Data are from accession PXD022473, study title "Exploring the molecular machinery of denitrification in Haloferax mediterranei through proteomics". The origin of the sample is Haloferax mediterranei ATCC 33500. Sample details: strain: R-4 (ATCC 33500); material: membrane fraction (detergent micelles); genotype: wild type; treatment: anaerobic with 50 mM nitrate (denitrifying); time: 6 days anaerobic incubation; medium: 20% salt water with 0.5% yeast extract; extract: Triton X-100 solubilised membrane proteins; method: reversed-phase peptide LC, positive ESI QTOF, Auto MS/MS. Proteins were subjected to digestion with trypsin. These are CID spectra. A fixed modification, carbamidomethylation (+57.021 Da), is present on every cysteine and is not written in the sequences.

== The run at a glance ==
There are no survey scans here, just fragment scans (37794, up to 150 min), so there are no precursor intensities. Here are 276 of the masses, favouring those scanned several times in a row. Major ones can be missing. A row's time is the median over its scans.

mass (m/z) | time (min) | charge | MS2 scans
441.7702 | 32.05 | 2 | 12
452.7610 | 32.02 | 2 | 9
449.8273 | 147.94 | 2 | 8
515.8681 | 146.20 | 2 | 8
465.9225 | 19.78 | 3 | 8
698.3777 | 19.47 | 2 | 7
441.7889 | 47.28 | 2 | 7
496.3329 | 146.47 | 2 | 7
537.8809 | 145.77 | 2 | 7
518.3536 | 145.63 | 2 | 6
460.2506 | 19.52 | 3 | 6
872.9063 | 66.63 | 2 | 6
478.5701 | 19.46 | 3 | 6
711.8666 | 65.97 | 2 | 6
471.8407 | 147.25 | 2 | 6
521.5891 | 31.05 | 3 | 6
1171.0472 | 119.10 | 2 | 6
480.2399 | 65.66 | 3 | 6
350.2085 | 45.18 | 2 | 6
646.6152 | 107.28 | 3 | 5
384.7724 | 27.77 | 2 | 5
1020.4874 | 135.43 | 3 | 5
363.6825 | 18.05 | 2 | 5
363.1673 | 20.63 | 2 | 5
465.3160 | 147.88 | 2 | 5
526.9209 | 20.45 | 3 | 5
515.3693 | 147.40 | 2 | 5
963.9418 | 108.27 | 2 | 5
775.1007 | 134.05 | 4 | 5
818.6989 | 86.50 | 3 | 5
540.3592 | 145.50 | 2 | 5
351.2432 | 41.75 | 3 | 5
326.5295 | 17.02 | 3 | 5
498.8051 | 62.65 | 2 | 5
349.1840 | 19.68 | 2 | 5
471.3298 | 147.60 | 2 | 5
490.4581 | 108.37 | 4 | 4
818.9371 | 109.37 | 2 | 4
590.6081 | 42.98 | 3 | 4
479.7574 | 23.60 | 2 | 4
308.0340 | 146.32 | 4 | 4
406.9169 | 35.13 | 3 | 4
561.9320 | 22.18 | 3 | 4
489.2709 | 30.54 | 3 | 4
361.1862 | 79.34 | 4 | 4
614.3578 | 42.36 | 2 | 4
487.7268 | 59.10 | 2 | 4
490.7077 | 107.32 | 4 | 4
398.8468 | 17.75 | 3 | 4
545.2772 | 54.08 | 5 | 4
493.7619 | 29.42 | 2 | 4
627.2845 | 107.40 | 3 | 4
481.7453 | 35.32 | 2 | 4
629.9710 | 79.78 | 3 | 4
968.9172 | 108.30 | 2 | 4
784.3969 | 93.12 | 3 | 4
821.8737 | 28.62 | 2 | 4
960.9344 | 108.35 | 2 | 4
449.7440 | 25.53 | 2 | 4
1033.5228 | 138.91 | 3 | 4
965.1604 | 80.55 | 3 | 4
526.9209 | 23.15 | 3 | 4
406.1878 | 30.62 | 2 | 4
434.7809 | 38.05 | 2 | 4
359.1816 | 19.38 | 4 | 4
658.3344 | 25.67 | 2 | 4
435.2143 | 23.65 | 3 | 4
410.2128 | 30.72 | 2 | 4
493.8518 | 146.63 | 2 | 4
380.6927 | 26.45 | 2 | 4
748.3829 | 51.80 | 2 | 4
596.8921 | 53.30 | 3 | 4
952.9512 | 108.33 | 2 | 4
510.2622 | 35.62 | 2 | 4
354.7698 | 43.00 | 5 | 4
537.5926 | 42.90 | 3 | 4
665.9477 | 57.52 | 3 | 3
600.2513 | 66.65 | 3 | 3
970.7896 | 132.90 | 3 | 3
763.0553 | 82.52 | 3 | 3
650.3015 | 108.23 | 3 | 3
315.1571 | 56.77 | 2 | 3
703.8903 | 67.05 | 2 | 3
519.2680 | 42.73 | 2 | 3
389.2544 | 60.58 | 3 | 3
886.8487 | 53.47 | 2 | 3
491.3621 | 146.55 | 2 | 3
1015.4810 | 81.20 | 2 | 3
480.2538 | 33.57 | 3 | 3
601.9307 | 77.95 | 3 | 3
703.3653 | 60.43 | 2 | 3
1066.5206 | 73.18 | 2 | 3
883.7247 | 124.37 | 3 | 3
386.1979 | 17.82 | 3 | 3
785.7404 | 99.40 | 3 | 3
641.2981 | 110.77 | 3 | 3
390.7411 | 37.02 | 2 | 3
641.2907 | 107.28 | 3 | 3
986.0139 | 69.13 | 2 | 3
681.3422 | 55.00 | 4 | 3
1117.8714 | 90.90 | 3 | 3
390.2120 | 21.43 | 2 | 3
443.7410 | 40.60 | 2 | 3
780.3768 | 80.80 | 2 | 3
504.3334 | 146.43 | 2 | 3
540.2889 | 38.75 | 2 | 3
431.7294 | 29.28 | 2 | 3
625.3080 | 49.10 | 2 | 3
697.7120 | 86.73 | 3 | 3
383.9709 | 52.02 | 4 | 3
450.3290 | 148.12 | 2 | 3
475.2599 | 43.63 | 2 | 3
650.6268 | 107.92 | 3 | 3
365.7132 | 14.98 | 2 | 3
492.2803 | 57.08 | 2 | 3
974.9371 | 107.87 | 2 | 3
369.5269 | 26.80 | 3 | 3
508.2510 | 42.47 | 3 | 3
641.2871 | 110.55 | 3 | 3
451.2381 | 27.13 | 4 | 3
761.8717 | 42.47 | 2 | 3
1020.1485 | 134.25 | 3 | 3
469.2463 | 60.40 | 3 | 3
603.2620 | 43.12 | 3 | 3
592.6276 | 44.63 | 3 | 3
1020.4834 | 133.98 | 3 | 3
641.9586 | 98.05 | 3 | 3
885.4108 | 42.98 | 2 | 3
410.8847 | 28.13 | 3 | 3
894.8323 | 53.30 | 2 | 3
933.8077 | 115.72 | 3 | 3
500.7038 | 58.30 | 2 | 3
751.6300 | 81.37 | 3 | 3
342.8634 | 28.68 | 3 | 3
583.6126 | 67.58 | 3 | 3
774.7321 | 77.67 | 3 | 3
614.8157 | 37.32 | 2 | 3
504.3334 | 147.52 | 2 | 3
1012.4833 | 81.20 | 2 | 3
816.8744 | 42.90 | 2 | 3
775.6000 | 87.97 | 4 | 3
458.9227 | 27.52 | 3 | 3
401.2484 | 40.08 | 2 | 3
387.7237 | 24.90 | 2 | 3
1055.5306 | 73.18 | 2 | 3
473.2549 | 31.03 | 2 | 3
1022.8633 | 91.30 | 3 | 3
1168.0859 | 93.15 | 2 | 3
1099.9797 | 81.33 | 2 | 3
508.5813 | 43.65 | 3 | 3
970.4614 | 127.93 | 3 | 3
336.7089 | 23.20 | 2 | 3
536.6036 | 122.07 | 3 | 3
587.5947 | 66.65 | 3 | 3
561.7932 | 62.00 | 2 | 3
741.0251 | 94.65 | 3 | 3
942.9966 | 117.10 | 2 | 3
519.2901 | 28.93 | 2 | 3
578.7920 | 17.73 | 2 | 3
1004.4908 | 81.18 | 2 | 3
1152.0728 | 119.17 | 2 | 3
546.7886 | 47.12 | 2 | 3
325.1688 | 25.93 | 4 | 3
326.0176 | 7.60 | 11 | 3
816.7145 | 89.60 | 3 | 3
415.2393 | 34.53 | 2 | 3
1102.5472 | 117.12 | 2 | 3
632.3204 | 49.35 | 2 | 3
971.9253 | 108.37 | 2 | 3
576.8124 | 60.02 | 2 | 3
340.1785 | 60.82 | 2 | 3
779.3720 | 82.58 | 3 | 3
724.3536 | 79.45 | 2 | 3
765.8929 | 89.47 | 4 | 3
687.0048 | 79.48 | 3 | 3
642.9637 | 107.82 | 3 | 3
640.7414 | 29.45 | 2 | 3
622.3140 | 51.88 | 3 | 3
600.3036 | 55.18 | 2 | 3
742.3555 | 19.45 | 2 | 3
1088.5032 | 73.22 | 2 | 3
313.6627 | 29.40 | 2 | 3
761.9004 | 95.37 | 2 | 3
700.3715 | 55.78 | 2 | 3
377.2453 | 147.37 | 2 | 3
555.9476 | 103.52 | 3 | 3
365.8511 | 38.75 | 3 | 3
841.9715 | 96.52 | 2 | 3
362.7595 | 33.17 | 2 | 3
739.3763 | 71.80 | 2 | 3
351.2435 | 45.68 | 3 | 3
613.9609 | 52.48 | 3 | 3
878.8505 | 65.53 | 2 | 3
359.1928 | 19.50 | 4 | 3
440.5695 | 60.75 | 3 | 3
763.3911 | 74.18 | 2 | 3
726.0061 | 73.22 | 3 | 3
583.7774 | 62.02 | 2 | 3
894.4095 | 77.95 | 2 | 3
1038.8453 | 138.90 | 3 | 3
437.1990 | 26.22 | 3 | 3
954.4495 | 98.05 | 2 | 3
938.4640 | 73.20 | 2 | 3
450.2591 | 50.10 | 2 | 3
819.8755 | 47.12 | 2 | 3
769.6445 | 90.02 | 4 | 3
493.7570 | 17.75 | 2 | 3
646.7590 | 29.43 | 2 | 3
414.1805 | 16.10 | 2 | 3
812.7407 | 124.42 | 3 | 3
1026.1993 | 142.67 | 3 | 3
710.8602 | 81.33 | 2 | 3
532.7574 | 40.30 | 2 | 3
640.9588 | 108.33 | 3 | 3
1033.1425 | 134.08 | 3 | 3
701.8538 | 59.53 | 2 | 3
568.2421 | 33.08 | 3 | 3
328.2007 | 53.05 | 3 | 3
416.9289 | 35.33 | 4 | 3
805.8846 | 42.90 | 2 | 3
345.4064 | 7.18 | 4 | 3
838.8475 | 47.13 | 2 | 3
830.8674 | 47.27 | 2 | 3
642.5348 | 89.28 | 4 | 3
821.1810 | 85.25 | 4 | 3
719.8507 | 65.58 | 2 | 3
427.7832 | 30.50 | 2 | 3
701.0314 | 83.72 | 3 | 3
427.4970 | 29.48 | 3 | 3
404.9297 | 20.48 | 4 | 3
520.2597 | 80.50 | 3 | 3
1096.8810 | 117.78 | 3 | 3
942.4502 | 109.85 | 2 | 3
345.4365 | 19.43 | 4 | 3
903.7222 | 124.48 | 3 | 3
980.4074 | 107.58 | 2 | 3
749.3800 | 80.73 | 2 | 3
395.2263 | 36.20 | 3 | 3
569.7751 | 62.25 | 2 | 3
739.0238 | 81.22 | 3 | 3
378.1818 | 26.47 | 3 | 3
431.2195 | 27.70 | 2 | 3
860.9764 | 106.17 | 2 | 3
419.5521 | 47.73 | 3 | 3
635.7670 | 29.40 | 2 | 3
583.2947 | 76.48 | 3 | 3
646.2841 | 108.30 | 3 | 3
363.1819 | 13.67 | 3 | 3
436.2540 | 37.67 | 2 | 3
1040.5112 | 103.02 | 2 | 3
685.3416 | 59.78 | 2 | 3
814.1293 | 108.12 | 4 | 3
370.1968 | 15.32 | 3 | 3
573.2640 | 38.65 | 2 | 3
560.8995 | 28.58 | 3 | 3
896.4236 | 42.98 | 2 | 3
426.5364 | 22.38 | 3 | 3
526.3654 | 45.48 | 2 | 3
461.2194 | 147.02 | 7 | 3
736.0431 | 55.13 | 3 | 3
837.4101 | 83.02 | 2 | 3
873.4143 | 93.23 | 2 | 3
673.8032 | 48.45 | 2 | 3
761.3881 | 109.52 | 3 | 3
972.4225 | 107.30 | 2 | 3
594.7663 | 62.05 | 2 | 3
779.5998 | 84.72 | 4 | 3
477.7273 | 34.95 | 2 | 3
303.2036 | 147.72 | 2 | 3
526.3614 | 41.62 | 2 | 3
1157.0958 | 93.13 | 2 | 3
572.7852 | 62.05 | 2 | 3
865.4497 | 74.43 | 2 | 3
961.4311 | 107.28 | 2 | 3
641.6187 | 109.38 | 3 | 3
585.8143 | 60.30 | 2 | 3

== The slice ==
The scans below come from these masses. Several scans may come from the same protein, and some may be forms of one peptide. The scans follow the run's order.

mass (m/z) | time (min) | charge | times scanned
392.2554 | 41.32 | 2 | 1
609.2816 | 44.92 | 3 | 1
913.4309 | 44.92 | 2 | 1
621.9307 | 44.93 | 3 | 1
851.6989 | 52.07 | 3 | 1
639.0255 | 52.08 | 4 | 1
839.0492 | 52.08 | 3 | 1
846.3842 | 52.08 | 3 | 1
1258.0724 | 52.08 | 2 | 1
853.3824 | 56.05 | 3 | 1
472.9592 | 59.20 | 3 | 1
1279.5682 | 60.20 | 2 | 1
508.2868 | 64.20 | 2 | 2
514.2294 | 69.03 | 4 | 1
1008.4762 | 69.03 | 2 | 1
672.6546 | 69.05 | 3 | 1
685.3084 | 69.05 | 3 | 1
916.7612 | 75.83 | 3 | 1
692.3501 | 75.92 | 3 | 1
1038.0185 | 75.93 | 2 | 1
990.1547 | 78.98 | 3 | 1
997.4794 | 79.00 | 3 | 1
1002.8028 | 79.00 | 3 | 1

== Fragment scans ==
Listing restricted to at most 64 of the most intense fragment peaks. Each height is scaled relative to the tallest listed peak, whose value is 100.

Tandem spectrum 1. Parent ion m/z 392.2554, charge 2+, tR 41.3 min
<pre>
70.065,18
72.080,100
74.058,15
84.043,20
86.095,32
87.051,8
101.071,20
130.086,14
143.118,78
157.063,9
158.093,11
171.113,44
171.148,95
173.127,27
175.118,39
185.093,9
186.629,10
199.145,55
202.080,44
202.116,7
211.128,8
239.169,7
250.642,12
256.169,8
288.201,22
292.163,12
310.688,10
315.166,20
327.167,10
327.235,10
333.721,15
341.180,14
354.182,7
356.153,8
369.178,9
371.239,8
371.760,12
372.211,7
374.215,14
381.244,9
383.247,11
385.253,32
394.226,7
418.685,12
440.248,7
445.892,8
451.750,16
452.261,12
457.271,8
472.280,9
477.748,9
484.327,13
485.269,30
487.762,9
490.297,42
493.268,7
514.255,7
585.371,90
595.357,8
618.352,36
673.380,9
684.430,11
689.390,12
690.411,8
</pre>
Interpretation: VVTVPLR (confidence 0.90)
Fragment annotation: 72.080 = V immonium; 171.148 = a2; 585.371 = y5; 199.145 = b2; 175.118 = y1; 385.253 = y3; 86.095 = L/I immonium; 288.201 = y2; 70.065 = P immonium; 74.058 = T immonium; 333.721 = y6-18^2; 484.327 = y4; 383.247 = precursor-18^2; 684.430 = y6; 158.093 = y1-17; 381.244 = b4-18

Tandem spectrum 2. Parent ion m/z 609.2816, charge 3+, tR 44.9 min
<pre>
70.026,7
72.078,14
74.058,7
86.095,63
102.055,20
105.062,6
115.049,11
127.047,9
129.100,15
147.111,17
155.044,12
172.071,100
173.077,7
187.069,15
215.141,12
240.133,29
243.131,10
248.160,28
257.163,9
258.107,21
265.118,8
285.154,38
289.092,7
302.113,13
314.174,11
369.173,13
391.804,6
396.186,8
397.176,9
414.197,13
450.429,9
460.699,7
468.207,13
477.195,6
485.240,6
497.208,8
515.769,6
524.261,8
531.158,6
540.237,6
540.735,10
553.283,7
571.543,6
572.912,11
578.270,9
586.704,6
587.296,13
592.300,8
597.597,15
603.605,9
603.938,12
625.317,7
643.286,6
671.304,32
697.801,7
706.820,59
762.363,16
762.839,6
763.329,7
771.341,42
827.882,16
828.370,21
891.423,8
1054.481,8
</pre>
Interpretation: GNLEAGETYEHTFETK (confidence 0.99)
Fragment annotation: 172.071 = b2; 86.095 = L/I immonium; 706.820 = y12^2; 771.341 = y13^2; 285.154 = b3; 671.304 = b7; 248.160 = y2; 258.107 = internal-EAG; 102.055 = E immonium; 147.111 = y1; 827.882 = y14^2; 762.363 = y6; 129.100 = y1-18; 187.069 = internal-GE; 468.207 = b5-17; 414.197 = b4; 603.938 = precursor-17^3 13C; 155.044 = b2-17; 215.141 = internal-LE-28; 243.131 = internal-LE; 578.270 = y9^2; 257.163 = a3; 397.176 = b4-17; 603.605 = precursor-17^3; 265.118 = internal-TY; 1054.481 = y8; 396.186 = b4-18; 891.423 = y7; 625.317 = y5; 762.839 = y13-17^2; 485.240 = b5

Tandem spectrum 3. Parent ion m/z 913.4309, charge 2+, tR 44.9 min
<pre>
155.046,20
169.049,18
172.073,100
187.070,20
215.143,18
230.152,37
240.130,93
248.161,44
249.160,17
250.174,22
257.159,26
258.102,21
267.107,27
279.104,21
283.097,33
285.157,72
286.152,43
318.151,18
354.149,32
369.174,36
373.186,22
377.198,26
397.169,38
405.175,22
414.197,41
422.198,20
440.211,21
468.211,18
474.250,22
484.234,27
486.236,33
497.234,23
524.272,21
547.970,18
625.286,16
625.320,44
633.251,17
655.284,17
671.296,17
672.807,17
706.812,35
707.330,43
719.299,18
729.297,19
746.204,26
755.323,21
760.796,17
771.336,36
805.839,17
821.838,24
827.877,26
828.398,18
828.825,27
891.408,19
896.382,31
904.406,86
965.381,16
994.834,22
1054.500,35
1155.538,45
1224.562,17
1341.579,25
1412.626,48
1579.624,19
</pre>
The same neutral mass as scan 2, at another charge and at about the same time. The peaks in common include that scan's b7, y2, y5, y7, y8, y12^2, y13^2 and y14^2.
Interpretation: GNLEAGETYEHTFETK (confidence 0.90)
Fragment annotation: 172.073 = b2; 904.406 = precursor-18^2; 285.157 = b3; 1412.626 = y12; 1155.538 = y9; 625.320 = y5; 248.161 = y2; 414.197 = b4; 397.169 = b4-17; 230.152 = y2-18; 771.336 = y13^2; 1054.500 = y8; 706.812 = y12^2; 267.107 = internal-EH; 257.159 = a3; 827.877 = y14^2; 377.198 = y3; 1341.579 = y11; 524.272 = y4; 755.323 = b8-17; 155.046 = b2-17; 187.070 = internal-GE; 891.408 = y7; 468.211 = b5-17; 671.296 = b7

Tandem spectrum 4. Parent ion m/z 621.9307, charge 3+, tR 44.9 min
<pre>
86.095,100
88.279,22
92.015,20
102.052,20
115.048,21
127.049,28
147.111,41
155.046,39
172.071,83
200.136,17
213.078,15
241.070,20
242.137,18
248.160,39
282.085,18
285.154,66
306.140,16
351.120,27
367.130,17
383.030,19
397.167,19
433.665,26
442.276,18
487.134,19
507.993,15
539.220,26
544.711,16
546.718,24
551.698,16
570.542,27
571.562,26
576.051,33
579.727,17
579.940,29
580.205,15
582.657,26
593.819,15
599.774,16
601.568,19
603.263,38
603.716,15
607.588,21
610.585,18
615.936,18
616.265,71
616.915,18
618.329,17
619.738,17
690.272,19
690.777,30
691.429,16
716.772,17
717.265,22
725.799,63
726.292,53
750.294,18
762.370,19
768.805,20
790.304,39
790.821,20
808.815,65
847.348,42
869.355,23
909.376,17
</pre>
Compared with scan 3, the neutral mass is about 37.92 Da heavier. Recurring here: scan 3's b2, b3 and y2. Shifted by that mass, divided by the ion's charge: that scan's y13^2 to 790.304.
Interpretation: GNLEAGETYEHTFETK and a calcium ion in place of two protons (+37.947 Da), position not fixed by the fragments (confidence 0.90)
Fragment annotation: 86.095 = L/I immonium; 172.071 = b2; 616.265 = precursor-17^3; 285.154 = b3; 808.815 = b14^2; 725.799 = y12^2; 147.111 = y1; 790.304 = y13^2; 155.046 = b2-17; 248.160 = y2; 690.777 = y11^2 13C; 546.718 = y8^2; 717.265 = y12-17^2; 762.370 = y6; 690.272 = y11^2; 397.167 = b4-17; 615.936 = precursor-18^3; 716.772 = y12-18^2

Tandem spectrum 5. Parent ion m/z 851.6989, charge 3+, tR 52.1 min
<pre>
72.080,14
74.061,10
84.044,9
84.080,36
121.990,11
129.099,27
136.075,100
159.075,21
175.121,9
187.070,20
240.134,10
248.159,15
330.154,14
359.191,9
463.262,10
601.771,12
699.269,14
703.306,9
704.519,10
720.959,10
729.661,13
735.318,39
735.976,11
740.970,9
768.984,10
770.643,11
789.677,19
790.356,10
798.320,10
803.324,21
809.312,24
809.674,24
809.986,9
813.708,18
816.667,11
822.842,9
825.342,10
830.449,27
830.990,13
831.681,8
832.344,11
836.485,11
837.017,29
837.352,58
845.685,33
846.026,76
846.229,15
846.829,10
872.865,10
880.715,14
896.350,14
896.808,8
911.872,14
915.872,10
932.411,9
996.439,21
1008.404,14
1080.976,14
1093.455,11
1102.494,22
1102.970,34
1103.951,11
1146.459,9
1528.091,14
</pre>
Interpretation: DAYPDKGNLEAGETYEHTFETK, carrying a potassium ion in place of a proton (+37.956 Da) at an undetermined site (confidence 0.40)
Fragment annotation: 136.075 = Y immonium; 846.026 = precursor-17^3; 735.318 = y19^3; 84.080 = K-17 immonium; 845.685 = precursor-18^3; 1102.494 = y19^2; 996.439 = y17^2; 159.075 = a2; 187.070 = b2; 789.677 = y20^3; 248.159 = y2; 896.350 = b16^2; 1093.455 = y19-18^2; 74.061 = y1^2; 84.044 = E-18 immonium; 822.842 = b15-18^2; 359.191 = y3-18; 932.411 = y16^2

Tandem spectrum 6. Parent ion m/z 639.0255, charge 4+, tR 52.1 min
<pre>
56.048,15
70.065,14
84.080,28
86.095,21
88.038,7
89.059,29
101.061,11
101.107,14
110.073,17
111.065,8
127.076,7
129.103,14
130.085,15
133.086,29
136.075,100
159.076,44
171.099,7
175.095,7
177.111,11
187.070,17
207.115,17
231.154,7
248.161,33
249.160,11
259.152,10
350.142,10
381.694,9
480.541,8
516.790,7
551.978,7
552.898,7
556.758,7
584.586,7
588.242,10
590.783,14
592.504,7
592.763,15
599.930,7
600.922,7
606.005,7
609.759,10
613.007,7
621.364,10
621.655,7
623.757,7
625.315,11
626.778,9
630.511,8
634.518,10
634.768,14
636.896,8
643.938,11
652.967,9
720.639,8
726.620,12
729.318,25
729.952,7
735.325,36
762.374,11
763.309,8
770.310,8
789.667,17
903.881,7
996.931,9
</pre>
Interpretation: DAYPDKGNLEAGETYEHTFETK with a calcium ion in place of two protons (+37.947 Da) (unlocalised) (confidence 0.40)
Fragment annotation: 136.075 = Y immonium; 159.076 = a2; 735.325 = y19^3; 248.161 = y2; 84.080 = K-17 immonium; 729.318 = b7-18; 86.095 = L/I immonium; 789.667 = y20^3; 110.073 = H immonium; 187.070 = b2; 130.085 = y1-17; 101.107 = K immonium; 634.768 = precursor-17^4; 129.103 = y1-18; 70.065 = P immonium; 762.374 = y6; 625.315 = y5; 634.518 = precursor-18^4; 381.694 = y6^2; 592.504 = y20^4; 903.881 = y15^2; 88.038 = a1

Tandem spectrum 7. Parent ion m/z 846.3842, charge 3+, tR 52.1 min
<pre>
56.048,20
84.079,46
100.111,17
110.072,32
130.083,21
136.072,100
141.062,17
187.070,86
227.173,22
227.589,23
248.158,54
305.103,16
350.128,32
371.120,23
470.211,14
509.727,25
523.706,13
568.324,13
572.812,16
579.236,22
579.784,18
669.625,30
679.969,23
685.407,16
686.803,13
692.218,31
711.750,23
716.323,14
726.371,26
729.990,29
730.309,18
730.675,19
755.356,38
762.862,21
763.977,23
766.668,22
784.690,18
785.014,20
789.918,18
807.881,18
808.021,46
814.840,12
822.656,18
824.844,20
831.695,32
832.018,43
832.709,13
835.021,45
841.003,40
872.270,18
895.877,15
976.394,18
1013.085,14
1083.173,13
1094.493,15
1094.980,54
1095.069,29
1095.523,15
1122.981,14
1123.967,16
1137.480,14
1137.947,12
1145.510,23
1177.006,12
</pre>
Interpretation: no confident match

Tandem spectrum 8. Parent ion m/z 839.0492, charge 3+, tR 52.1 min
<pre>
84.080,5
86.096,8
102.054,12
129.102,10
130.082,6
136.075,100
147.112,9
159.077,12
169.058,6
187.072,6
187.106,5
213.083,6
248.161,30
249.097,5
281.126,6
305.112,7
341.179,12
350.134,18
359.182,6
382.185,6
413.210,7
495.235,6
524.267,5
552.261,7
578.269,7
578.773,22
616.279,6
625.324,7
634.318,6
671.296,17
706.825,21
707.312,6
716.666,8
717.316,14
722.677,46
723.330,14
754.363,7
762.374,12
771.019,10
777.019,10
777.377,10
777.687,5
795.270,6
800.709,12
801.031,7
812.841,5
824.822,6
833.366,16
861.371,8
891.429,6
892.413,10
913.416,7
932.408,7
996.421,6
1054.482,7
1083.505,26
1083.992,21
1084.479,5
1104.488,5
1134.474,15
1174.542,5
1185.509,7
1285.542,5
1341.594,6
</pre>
Compared with scan 3, this peptide measures about 689.28 Da heavier. Recurring here: scan 3's y2, y4, y5, y7, y8, y11 and y12^2. Moved by the same mass: that scan's b2 to 861.371 (b8 here).
Interpretation: DAYPDKGNLEAGETYEHTFETK (confidence 0.99)
Fragment annotation: 136.075 = Y immonium; 248.161 = y2; 1083.505 = y19^2; 578.773 = b11-18^2; 706.825 = y12^2; 350.134 = b3; 671.296 = y11^2; 833.366 = precursor-17^3; 1134.474 = b20^2; 102.054 = E immonium; 800.709 = y21^3; 341.179 = internal-PDK; 762.374 = y6; 159.077 = a2; 129.102 = y1-18; 147.112 = y1; 861.371 = b8; 86.096 = L/I immonium; 1054.482 = y8; 552.261 = b10^2; 578.269 = y9^2; 625.324 = y5; 913.416 = y16^2; 891.429 = y7; 187.072 = b2; 996.421 = b18^2; 616.279 = b12^2; 169.058 = b2-18; 1341.594 = y11; 84.080 = K-17 immonium; 524.267 = y4; 1174.542 = b11

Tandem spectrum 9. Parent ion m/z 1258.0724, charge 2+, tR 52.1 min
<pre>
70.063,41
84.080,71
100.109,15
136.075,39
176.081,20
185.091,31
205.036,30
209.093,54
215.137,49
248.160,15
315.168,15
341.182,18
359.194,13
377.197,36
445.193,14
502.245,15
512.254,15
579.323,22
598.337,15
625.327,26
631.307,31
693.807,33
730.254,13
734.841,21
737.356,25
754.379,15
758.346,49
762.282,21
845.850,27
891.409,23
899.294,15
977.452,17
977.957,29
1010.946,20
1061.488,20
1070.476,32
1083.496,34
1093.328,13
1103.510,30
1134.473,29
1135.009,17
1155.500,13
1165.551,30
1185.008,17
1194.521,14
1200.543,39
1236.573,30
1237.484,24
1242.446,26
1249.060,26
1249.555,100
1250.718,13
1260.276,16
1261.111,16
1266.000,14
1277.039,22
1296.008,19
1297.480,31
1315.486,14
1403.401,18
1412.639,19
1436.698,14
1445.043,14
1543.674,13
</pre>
The same neutral mass as scan 8, at another charge and at about the same time. Shared peaks include scan 8's b20^2, y2, y5, y7 and y19^2.
Interpretation: DAYPDKGNLEAGETYEHTFETK (confidence 0.90)
Fragment annotation: 1249.555 = precursor-17^2; 84.080 = K-17 immonium; 70.063 = P immonium; 1200.543 = y21^2; 136.075 = Y immonium; 377.197 = y3; 1083.496 = y19^2; 1103.510 = b10; 1134.473 = b20^2; 977.957 = y17^2 13C; 1249.060 = precursor-18^2; 625.327 = y5; 891.409 = y7; 1412.639 = y12; 341.182 = internal-PDK; 1185.008 = b21^2; 977.452 = y17^2; 248.160 = y2; 359.194 = y3-18

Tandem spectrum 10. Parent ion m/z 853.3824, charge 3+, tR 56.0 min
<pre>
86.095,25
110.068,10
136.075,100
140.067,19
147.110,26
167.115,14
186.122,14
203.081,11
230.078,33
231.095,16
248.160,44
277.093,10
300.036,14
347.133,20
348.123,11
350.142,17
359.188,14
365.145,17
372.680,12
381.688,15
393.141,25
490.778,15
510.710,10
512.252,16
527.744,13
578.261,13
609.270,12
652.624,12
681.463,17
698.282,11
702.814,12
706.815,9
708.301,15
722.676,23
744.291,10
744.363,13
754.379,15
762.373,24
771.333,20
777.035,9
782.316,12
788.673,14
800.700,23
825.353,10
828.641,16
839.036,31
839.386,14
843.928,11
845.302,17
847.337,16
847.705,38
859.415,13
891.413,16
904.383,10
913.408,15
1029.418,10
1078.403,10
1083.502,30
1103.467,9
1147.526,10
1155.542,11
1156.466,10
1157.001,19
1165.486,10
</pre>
Relative to scan 9, this peptide measures about 43.00 Da heavier. Shared peaks include scan 9's y2, y7 and y19^2.
Interpretation: (carb)-DAYPDKGNLEAGETYEHTFETK (confidence 0.85)
Fragment annotation: 136.075 = Y immonium; 248.160 = y2; 847.705 = precursor-17^3; 230.078 = b2; 1083.502 = y19^2; 147.110 = y1; 393.141 = b3; 86.095 = L/I immonium; 762.373 = y6; 800.700 = y21^3; 771.333 = y13^2; 365.145 = a3; 891.413 = y7; 231.095 = internal-ET; 913.408 = y16^2; 381.688 = y6^2; 186.122 = internal-KG; 359.188 = y3-18; 744.363 = y6-18; 527.744 = y8^2; 578.261 = y9^2; 372.680 = y6-18^2; 609.270 = b11^2; 1155.542 = y9; 904.383 = b8; 110.068 = H immonium; 825.353 = b15-18^2; 706.815 = y12^2

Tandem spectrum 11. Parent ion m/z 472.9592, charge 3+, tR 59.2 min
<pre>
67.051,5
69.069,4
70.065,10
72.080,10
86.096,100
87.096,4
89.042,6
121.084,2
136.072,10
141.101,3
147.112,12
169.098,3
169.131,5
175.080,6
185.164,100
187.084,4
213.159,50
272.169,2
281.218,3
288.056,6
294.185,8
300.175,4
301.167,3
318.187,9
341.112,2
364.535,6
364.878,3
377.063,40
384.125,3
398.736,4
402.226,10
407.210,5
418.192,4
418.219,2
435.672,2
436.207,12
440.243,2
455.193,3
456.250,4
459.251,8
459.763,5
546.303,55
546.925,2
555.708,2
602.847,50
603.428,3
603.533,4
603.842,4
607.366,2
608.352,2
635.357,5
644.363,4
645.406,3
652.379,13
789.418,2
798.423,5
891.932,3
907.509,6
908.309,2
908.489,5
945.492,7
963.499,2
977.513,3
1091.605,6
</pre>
Interpretation: IVIPANRPVYFK (confidence 0.90)
Fragment annotation: 185.164 = a2; 86.096 = L/I immonium; 546.303 = y9^2; 602.847 = y10^2; 213.159 = b2; 652.379 = y11^2; 147.112 = y1; 72.080 = V immonium; 70.065 = P immonium; 294.185 = y2; 1091.605 = y9; 977.513 = y8-17; 141.101 = internal-PA-28; 169.098 = internal-PA

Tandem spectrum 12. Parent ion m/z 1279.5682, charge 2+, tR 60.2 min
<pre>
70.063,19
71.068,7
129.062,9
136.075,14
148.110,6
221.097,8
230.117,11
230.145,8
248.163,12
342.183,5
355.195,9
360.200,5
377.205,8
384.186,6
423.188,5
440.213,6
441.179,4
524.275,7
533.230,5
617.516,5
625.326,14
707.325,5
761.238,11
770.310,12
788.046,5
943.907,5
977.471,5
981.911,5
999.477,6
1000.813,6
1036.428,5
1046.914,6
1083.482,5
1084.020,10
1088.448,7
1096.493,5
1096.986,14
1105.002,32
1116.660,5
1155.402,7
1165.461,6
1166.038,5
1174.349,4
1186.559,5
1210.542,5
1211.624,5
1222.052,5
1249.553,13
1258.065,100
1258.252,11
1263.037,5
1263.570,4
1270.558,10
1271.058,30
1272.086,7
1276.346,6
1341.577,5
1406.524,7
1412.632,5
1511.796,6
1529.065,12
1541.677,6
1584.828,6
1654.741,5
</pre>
Interpretation: no reliable match

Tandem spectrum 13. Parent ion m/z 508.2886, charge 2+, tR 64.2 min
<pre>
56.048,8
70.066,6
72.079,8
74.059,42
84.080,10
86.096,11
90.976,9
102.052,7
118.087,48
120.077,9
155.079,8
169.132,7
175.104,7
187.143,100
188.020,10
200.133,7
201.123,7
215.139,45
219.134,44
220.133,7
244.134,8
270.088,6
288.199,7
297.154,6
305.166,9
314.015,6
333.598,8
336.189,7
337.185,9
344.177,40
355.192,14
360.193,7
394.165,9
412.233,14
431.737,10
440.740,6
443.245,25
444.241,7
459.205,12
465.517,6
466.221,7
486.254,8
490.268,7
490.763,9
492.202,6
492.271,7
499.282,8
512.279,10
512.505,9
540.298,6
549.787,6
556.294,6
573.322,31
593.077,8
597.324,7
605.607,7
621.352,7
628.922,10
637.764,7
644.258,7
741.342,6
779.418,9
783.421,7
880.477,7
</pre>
Interpretation: TIEVPVGTTV (confidence 0.99)
Fragment annotation: 187.143 = a2; 118.087 = y1; 215.139 = b2; 219.134 = y2; 74.059 = a1; 344.177 = b3; 573.322 = y6; 443.245 = b4; 86.096 = L/I immonium; 779.418 = b8-18; 499.282 = precursor-18^2; 72.079 = V immonium; 201.123 = y2-18; 621.352 = b6-18; 783.421 = y8-18; 880.477 = b9-18; 540.298 = b5; 70.066 = P immonium

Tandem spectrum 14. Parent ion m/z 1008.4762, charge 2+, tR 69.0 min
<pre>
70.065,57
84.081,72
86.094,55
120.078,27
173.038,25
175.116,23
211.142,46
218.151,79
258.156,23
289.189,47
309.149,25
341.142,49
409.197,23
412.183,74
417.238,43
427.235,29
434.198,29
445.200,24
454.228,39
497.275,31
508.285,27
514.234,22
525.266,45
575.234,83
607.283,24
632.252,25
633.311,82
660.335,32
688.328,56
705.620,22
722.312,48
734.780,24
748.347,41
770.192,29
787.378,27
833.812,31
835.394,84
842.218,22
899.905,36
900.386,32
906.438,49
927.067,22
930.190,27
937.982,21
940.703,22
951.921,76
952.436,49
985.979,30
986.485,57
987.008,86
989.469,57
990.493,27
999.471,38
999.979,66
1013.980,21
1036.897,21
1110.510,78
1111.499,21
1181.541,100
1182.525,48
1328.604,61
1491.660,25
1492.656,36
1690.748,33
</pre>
Interpretation: IPDGAAYFATGGFDSEQAAK (confidence 0.99)
Fragment annotation: 1181.541 = y12; 835.394 = b8; 633.311 = y6; 218.151 = y2; 1110.510 = y11; 951.921 = y19^2; 412.183 = internal-PDGAA; 84.081 = K-17 immonium; 999.979 = precursor-18^2 13C; 1328.604 = y13; 989.469 = b10-18; 70.065 = P immonium; 688.328 = b7; 86.094 = L/I immonium; 341.142 = internal-PDGA; 906.438 = b9; 952.436 = y9; 289.189 = y3; 211.142 = b2; 525.266 = b6; 417.238 = y4; 748.347 = y7; 454.228 = b5; 999.471 = precursor-18^2; 1492.656 = y14 13C; 1690.748 = y17; 660.335 = a7; 1491.660 = y14

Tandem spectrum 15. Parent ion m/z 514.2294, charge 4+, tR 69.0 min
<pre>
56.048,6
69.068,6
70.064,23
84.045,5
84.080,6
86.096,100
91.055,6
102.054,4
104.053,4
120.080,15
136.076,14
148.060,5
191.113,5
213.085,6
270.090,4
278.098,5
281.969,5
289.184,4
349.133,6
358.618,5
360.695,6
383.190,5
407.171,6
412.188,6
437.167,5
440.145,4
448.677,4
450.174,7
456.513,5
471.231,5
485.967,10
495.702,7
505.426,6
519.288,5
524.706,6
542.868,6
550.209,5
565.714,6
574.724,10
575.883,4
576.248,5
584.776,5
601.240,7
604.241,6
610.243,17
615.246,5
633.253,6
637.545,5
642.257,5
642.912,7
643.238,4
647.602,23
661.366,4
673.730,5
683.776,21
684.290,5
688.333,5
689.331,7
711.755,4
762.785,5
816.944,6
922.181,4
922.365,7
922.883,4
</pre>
Interpretation: IPDGAAYFATGGFDSEQAAK plus a potassium ion in place of a proton (+37.956 Da), site not determined (confidence 0.25)
Fragment annotation: 86.096 = L/I immonium; 70.064 = P immonium; 683.776 = y13^2; 610.243 = y12^2; 120.080 = F immonium; 136.076 = Y immonium; 574.724 = y11^2; 495.702 = y9^2; 922.365 = y18^2; 601.240 = y12-18^2; 213.085 = internal-PD; 84.080 = K-17 immonium; 565.714 = y11-18^2; 383.190 = b4; 688.333 = b7; 84.045 = E-18 immonium; 102.054 = E immonium; 289.184 = y3

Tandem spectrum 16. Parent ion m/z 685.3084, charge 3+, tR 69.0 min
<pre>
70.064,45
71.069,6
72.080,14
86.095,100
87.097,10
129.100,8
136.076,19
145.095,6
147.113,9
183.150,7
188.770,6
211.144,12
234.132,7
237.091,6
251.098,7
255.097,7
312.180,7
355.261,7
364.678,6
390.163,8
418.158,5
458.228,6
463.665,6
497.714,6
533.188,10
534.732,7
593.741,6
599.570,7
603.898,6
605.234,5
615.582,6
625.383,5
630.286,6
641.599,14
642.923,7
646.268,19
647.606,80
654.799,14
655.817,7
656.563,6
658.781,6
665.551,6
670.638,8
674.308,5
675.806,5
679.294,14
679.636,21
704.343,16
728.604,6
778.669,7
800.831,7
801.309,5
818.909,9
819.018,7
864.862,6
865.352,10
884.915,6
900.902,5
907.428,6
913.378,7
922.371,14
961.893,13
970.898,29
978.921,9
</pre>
Interpretation: no reliable match

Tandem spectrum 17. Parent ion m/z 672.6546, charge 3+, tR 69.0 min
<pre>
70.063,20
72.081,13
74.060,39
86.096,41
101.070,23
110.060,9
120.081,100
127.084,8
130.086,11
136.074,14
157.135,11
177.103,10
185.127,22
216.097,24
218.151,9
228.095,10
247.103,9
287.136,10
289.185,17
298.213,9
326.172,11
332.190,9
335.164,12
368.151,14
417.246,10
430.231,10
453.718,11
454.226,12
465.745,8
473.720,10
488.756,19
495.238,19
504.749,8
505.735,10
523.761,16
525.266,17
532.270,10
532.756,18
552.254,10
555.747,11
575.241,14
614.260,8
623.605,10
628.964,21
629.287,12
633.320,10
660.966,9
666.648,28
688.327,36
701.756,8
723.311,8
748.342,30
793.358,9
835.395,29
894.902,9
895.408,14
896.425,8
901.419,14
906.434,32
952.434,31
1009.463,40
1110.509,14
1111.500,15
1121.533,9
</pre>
Same neutral mass as scan 14, in a different charge state and at about the same time. The peaks in common include scan 14's b9, y2, y3, y4, y6, y7, y9 and y11.
Interpretation: IPDGAAYFATGGFDSEQAAK (confidence 0.99)
Fragment annotation: 120.081 = F immonium; 86.096 = L/I immonium; 1009.463 = y10; 74.060 = y1^2; 688.327 = b7; 906.434 = b9; 952.434 = y9; 748.342 = y7; 835.395 = b8; 666.648 = precursor-18^3; 216.097 = internal-TGG; 101.070 = Q immonium; 70.063 = P immonium; 525.266 = b6; 289.185 = y3; 136.074 = Y immonium; 575.241 = internal-PDGAAY; 895.408 = y8; 1110.509 = y11; 454.226 = b5; 555.747 = y11^2; 130.086 = y1-17; 326.172 = b3; 287.136 = internal-ATGG; 417.246 = y4; 633.320 = y6; 1121.533 = b12; 218.151 = y2; 894.902 = y18-17^2

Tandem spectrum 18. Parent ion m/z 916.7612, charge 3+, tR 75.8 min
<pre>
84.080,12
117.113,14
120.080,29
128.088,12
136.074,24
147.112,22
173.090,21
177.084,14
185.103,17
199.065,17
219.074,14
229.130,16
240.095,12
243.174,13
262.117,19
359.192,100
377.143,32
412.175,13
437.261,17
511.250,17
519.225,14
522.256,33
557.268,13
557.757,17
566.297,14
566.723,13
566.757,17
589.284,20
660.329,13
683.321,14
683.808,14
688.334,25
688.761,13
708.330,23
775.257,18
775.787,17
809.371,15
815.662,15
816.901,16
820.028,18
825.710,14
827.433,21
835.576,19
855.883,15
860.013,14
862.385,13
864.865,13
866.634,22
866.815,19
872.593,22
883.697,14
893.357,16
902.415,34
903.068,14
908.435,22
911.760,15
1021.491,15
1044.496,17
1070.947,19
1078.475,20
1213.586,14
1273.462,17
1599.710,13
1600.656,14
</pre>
Interpretation: IPDGAAYFATGGFDSEQAAK(carb)DAYPDK (confidence 0.40)
Fragment annotation: 359.192 = y3; 522.256 = y4; 377.143 = internal-GGFD; 120.080 = F immonium; 688.334 = b7; 136.074 = Y immonium; 708.330 = y6; 147.112 = y1; 1078.475 = b21^2; 262.117 = internal-GGF; 566.757 = y10-17^2; 511.250 = y9^2; 1021.491 = y9; 683.321 = y12^2; 1599.710 = b16; 862.385 = y7-17; 84.080 = K-17 immonium

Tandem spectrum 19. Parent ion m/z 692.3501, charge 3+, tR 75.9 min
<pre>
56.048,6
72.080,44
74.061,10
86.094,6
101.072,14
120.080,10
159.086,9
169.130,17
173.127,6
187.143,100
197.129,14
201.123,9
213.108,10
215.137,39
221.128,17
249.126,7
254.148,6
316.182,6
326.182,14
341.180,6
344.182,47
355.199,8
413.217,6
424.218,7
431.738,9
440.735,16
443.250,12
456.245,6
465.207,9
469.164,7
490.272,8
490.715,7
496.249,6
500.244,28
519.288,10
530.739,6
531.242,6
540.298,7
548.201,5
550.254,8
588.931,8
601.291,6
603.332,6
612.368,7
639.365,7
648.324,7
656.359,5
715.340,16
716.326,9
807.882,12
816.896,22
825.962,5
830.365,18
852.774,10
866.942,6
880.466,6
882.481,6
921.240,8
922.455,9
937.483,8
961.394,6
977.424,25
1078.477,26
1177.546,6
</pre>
Relative to scan 13, the neutral mass is about 1059.47 Da heavier. Shared peaks include scan 13's b2, b3, b4 and b5. Shifted by that mass: that scan's y1 to 1177.546 (y11 here).
Interpretation: TIEVPVGTTVTFDNTSSIGH (confidence 0.99)
Fragment annotation: 187.143 = a2; 344.182 = b3; 72.080 = V immonium; 215.137 = b2; 500.244 = y5; 1078.477 = y10; 977.424 = y9; 816.896 = y16^2; 830.365 = y8; 715.340 = y7; 326.182 = y3; 197.129 = b2-18; 807.882 = y16-18^2; 443.250 = b4; 74.061 = a1; 120.080 = F immonium; 201.123 = internal-TV; 355.199 = internal-PVGT; 639.365 = b6; 540.298 = b5; 254.148 = internal-PVG; 1177.546 = y11; 86.094 = L/I immonium; 413.217 = y4; 173.127 = internal-TV-28; 880.466 = b9-18; 531.242 = y10-18^2 13C; 530.739 = y10-18^2; 601.291 = y6; 456.245 = internal-PVGTT; 316.182 = a3

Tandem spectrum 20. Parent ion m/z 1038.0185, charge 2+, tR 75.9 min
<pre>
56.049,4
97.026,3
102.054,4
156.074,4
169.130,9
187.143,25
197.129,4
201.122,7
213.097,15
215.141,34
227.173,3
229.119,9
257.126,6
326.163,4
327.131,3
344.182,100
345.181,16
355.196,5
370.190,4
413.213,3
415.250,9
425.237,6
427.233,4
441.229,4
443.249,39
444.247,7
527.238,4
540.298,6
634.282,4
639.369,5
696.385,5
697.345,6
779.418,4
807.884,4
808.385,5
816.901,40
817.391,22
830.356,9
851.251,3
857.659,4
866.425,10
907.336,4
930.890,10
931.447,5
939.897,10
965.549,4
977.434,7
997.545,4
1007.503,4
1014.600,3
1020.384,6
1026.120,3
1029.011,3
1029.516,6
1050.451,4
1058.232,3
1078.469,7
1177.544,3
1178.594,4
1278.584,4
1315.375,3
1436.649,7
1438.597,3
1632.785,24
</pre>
The same neutral mass as scan 19, in a different charge state and at about the same time. Shared peaks include that scan's b5, b6, y4, y8, y9, y10, y11 and y16^2.
Interpretation: TIEVPVGTTVTFDNTSSIGH (confidence 0.99)
Fragment annotation: 344.182 = b3; 816.901 = y16^2; 443.249 = b4; 215.141 = b2; 187.143 = a2; 1632.785 = y16; 213.097 = y2; 866.425 = y17^2; 229.119 = internal-EV; 830.356 = y8; 415.250 = a4; 1436.649 = y14; 201.122 = internal-TV; 1078.469 = y10; 977.434 = y9; 540.298 = b5; 425.237 = b4-18; 1029.516 = precursor-17^2; 639.369 = b6; 696.385 = b7; 355.196 = internal-PVGT; 808.385 = y16-17^2; 197.129 = b2-18; 156.074 = y1; 326.163 = b3-18; 1278.584 = y12; 779.418 = b8-18; 997.545 = b10; 807.884 = y16-18^2; 102.054 = E immonium; 413.213 = y4; 1177.544 = y11; 1029.011 = precursor-18^2

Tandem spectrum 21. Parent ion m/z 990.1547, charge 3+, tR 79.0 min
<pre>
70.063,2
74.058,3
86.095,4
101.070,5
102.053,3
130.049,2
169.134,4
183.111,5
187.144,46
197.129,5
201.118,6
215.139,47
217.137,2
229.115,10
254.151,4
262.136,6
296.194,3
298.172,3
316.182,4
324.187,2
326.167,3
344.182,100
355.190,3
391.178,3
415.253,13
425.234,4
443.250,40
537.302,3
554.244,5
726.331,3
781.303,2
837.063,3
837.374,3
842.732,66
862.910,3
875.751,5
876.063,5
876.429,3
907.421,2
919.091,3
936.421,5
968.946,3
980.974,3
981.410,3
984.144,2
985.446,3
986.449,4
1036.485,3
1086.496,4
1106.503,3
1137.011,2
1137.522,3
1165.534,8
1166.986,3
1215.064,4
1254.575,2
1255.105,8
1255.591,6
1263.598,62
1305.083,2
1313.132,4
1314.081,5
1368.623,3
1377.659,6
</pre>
Compared with scan 19, the neutral mass is about 893.41 Da heavier. The peaks in common include scan 19's b2, b3 and b4. Moved by the same mass, divided by the ion's charge: scan 19's y16^2 to 1263.598 (y24^2 here).
Interpretation: TIEVPVGTTVTFDNTSSIGHSVTAYEDK (confidence 0.90)
Fragment annotation: 344.182 = b3; 1263.598 = y24^2; 215.139 = b2; 187.144 = a2; 443.250 = b4; 415.253 = a4; 229.115 = internal-EV; 1165.534 = y22^2; 1255.105 = y24-17^2; 1377.659 = y26^2; 262.136 = y2; 197.129 = b2-18; 554.244 = y4; 875.751 = y25^3; 316.182 = a3; 1215.064 = y23^2; 986.449 = y18^2; 425.234 = b4-18; 1313.132 = y25^2; 1086.496 = y20^2; 254.151 = internal-PVG; 86.095 = L/I immonium; 1106.503 = y10; 391.178 = y3; 1137.522 = y21^2 13C; 326.167 = b3-18; 726.331 = y6; 296.194 = internal-VPV; 984.144 = precursor-18^3; 1254.575 = y24-18^2; 70.063 = P immonium; 1137.011 = y21^2

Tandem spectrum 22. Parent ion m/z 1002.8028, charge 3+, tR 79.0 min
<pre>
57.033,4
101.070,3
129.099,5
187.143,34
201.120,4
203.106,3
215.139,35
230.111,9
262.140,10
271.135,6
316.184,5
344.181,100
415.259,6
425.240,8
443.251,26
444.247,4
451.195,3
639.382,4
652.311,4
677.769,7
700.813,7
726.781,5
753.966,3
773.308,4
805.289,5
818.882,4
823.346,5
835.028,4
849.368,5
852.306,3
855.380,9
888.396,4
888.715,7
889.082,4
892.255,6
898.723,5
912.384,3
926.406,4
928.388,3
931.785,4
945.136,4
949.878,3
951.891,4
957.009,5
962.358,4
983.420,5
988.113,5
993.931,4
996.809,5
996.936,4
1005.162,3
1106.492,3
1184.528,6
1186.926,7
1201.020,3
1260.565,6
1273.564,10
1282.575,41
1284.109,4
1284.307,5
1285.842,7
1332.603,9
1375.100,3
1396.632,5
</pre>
Interpretation: TIEVPVGTTVTFDNTSSIGHSVTAYEDK and a calcium ion in place of two protons (+37.947 Da), position not fixed by the fragments (confidence 0.40)
Fragment annotation: 344.181 = b3; 1282.575 = y24^2; 215.139 = b2; 187.143 = a2; 443.251 = b4; 1273.564 = y24-18^2; 262.140 = y2; 425.240 = b4-18; 1184.528 = y22^2; 1396.632 = y26^2; 316.184 = a3; 996.809 = precursor-18^3

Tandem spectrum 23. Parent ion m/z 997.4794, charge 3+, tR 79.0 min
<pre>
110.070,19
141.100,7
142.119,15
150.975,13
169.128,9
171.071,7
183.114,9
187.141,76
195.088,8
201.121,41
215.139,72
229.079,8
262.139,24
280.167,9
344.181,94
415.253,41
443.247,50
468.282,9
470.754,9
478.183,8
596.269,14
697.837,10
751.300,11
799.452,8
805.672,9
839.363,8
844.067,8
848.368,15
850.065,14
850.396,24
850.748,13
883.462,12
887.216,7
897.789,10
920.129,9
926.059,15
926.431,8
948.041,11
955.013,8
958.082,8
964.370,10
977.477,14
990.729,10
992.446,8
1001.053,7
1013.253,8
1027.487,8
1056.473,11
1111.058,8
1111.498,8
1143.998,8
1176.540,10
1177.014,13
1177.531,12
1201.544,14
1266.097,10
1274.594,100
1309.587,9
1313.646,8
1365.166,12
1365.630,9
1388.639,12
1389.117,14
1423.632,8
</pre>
Interpretation: TIEVPVGTTVTFDNTSSIGHSVTAYEDK + a sodium ion in place of a proton (+21.982 Da) (site open) (confidence 0.40)
Fragment annotation: 1274.594 = y24^2; 344.181 = b3; 187.141 = a2; 215.139 = b2; 443.247 = b4; 415.253 = a4; 262.139 = y2; 110.070 = H immonium; 1365.166 = b26^2; 1388.639 = y26^2; 1266.097 = y24-17^2; 1176.540 = y22^2; 195.088 = internal-GH

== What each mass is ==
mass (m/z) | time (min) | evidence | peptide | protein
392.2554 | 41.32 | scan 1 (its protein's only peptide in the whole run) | VVTVPLR | rpl31R (rests on one peptide)
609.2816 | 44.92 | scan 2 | GNLEAGETYEHTFETK | pcy
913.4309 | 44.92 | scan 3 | GNLEAGETYEHTFETK | pcy
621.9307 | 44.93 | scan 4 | GNLEAGETYEHTFETK, carrying a calcium ion in place of two protons (+37.947 Da) at an undetermined site | pcy
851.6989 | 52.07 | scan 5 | DAYPDKGNLEAGETYEHTFETK with a potassium ion in place of a proton (+37.956 Da); the site is not settled (only a guess) | pcy, if the peptide is right
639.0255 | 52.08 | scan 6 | DAYPDKGNLEAGETYEHTFETK with a calcium ion in place of two protons (+37.947 Da); the site is not settled (only a guess) | pcy, if the peptide is right
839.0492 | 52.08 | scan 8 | DAYPDKGNLEAGETYEHTFETK | pcy
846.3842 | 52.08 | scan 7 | no label | -
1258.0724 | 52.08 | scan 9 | DAYPDKGNLEAGETYEHTFETK | pcy
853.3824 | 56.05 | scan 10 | (carb)-DAYPDKGNLEAGETYEHTFETK | pcy
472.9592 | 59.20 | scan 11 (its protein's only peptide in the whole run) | IVIPANRPVYFK | coxB (rests on one peptide)
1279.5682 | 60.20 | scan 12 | no label | -
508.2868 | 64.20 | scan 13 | TIEVPVGTTV | pcy
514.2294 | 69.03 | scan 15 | IPDGAAYFATGGFDSEQAAK with a potassium ion in place of a proton (+37.956 Da) (unlocalised) (only a guess) | pcy, if the peptide is right
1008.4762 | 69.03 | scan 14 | IPDGAAYFATGGFDSEQAAK | pcy
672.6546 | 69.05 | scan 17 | IPDGAAYFATGGFDSEQAAK | pcy
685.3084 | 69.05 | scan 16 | no label | -
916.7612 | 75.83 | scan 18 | IPDGAAYFATGGFDSEQAAK(carb)DAYPDK (only a guess) | pcy, if the peptide is right
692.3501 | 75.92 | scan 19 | TIEVPVGTTVTFDNTSSIGH | pcy
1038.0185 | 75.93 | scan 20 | TIEVPVGTTVTFDNTSSIGH | pcy
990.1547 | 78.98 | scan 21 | TIEVPVGTTVTFDNTSSIGHSVTAYEDK | pcy
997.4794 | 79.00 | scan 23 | TIEVPVGTTVTFDNTSSIGHSVTAYEDK with a sodium ion in place of a proton (+21.982 Da) (unlocalised) (only a guess) | pcy, if the peptide is right
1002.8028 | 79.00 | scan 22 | TIEVPVGTTVTFDNTSSIGHSVTAYEDK, carrying a calcium ion in place of two protons (+37.947 Da) at an undetermined site (only a guess) | pcy, if the peptide is right

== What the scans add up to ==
- Scans 2, 3, 4, 8, 9, 10, 13, 14, 17, 19, 20 and 21: 6 peptides of Copper-binding plastocyanin like protein (pcy, I3R9L7). These scans cover residues 82-151 of its 173 residues. Scans 5, 6, 15, 18, 22 and 23 may belong here too.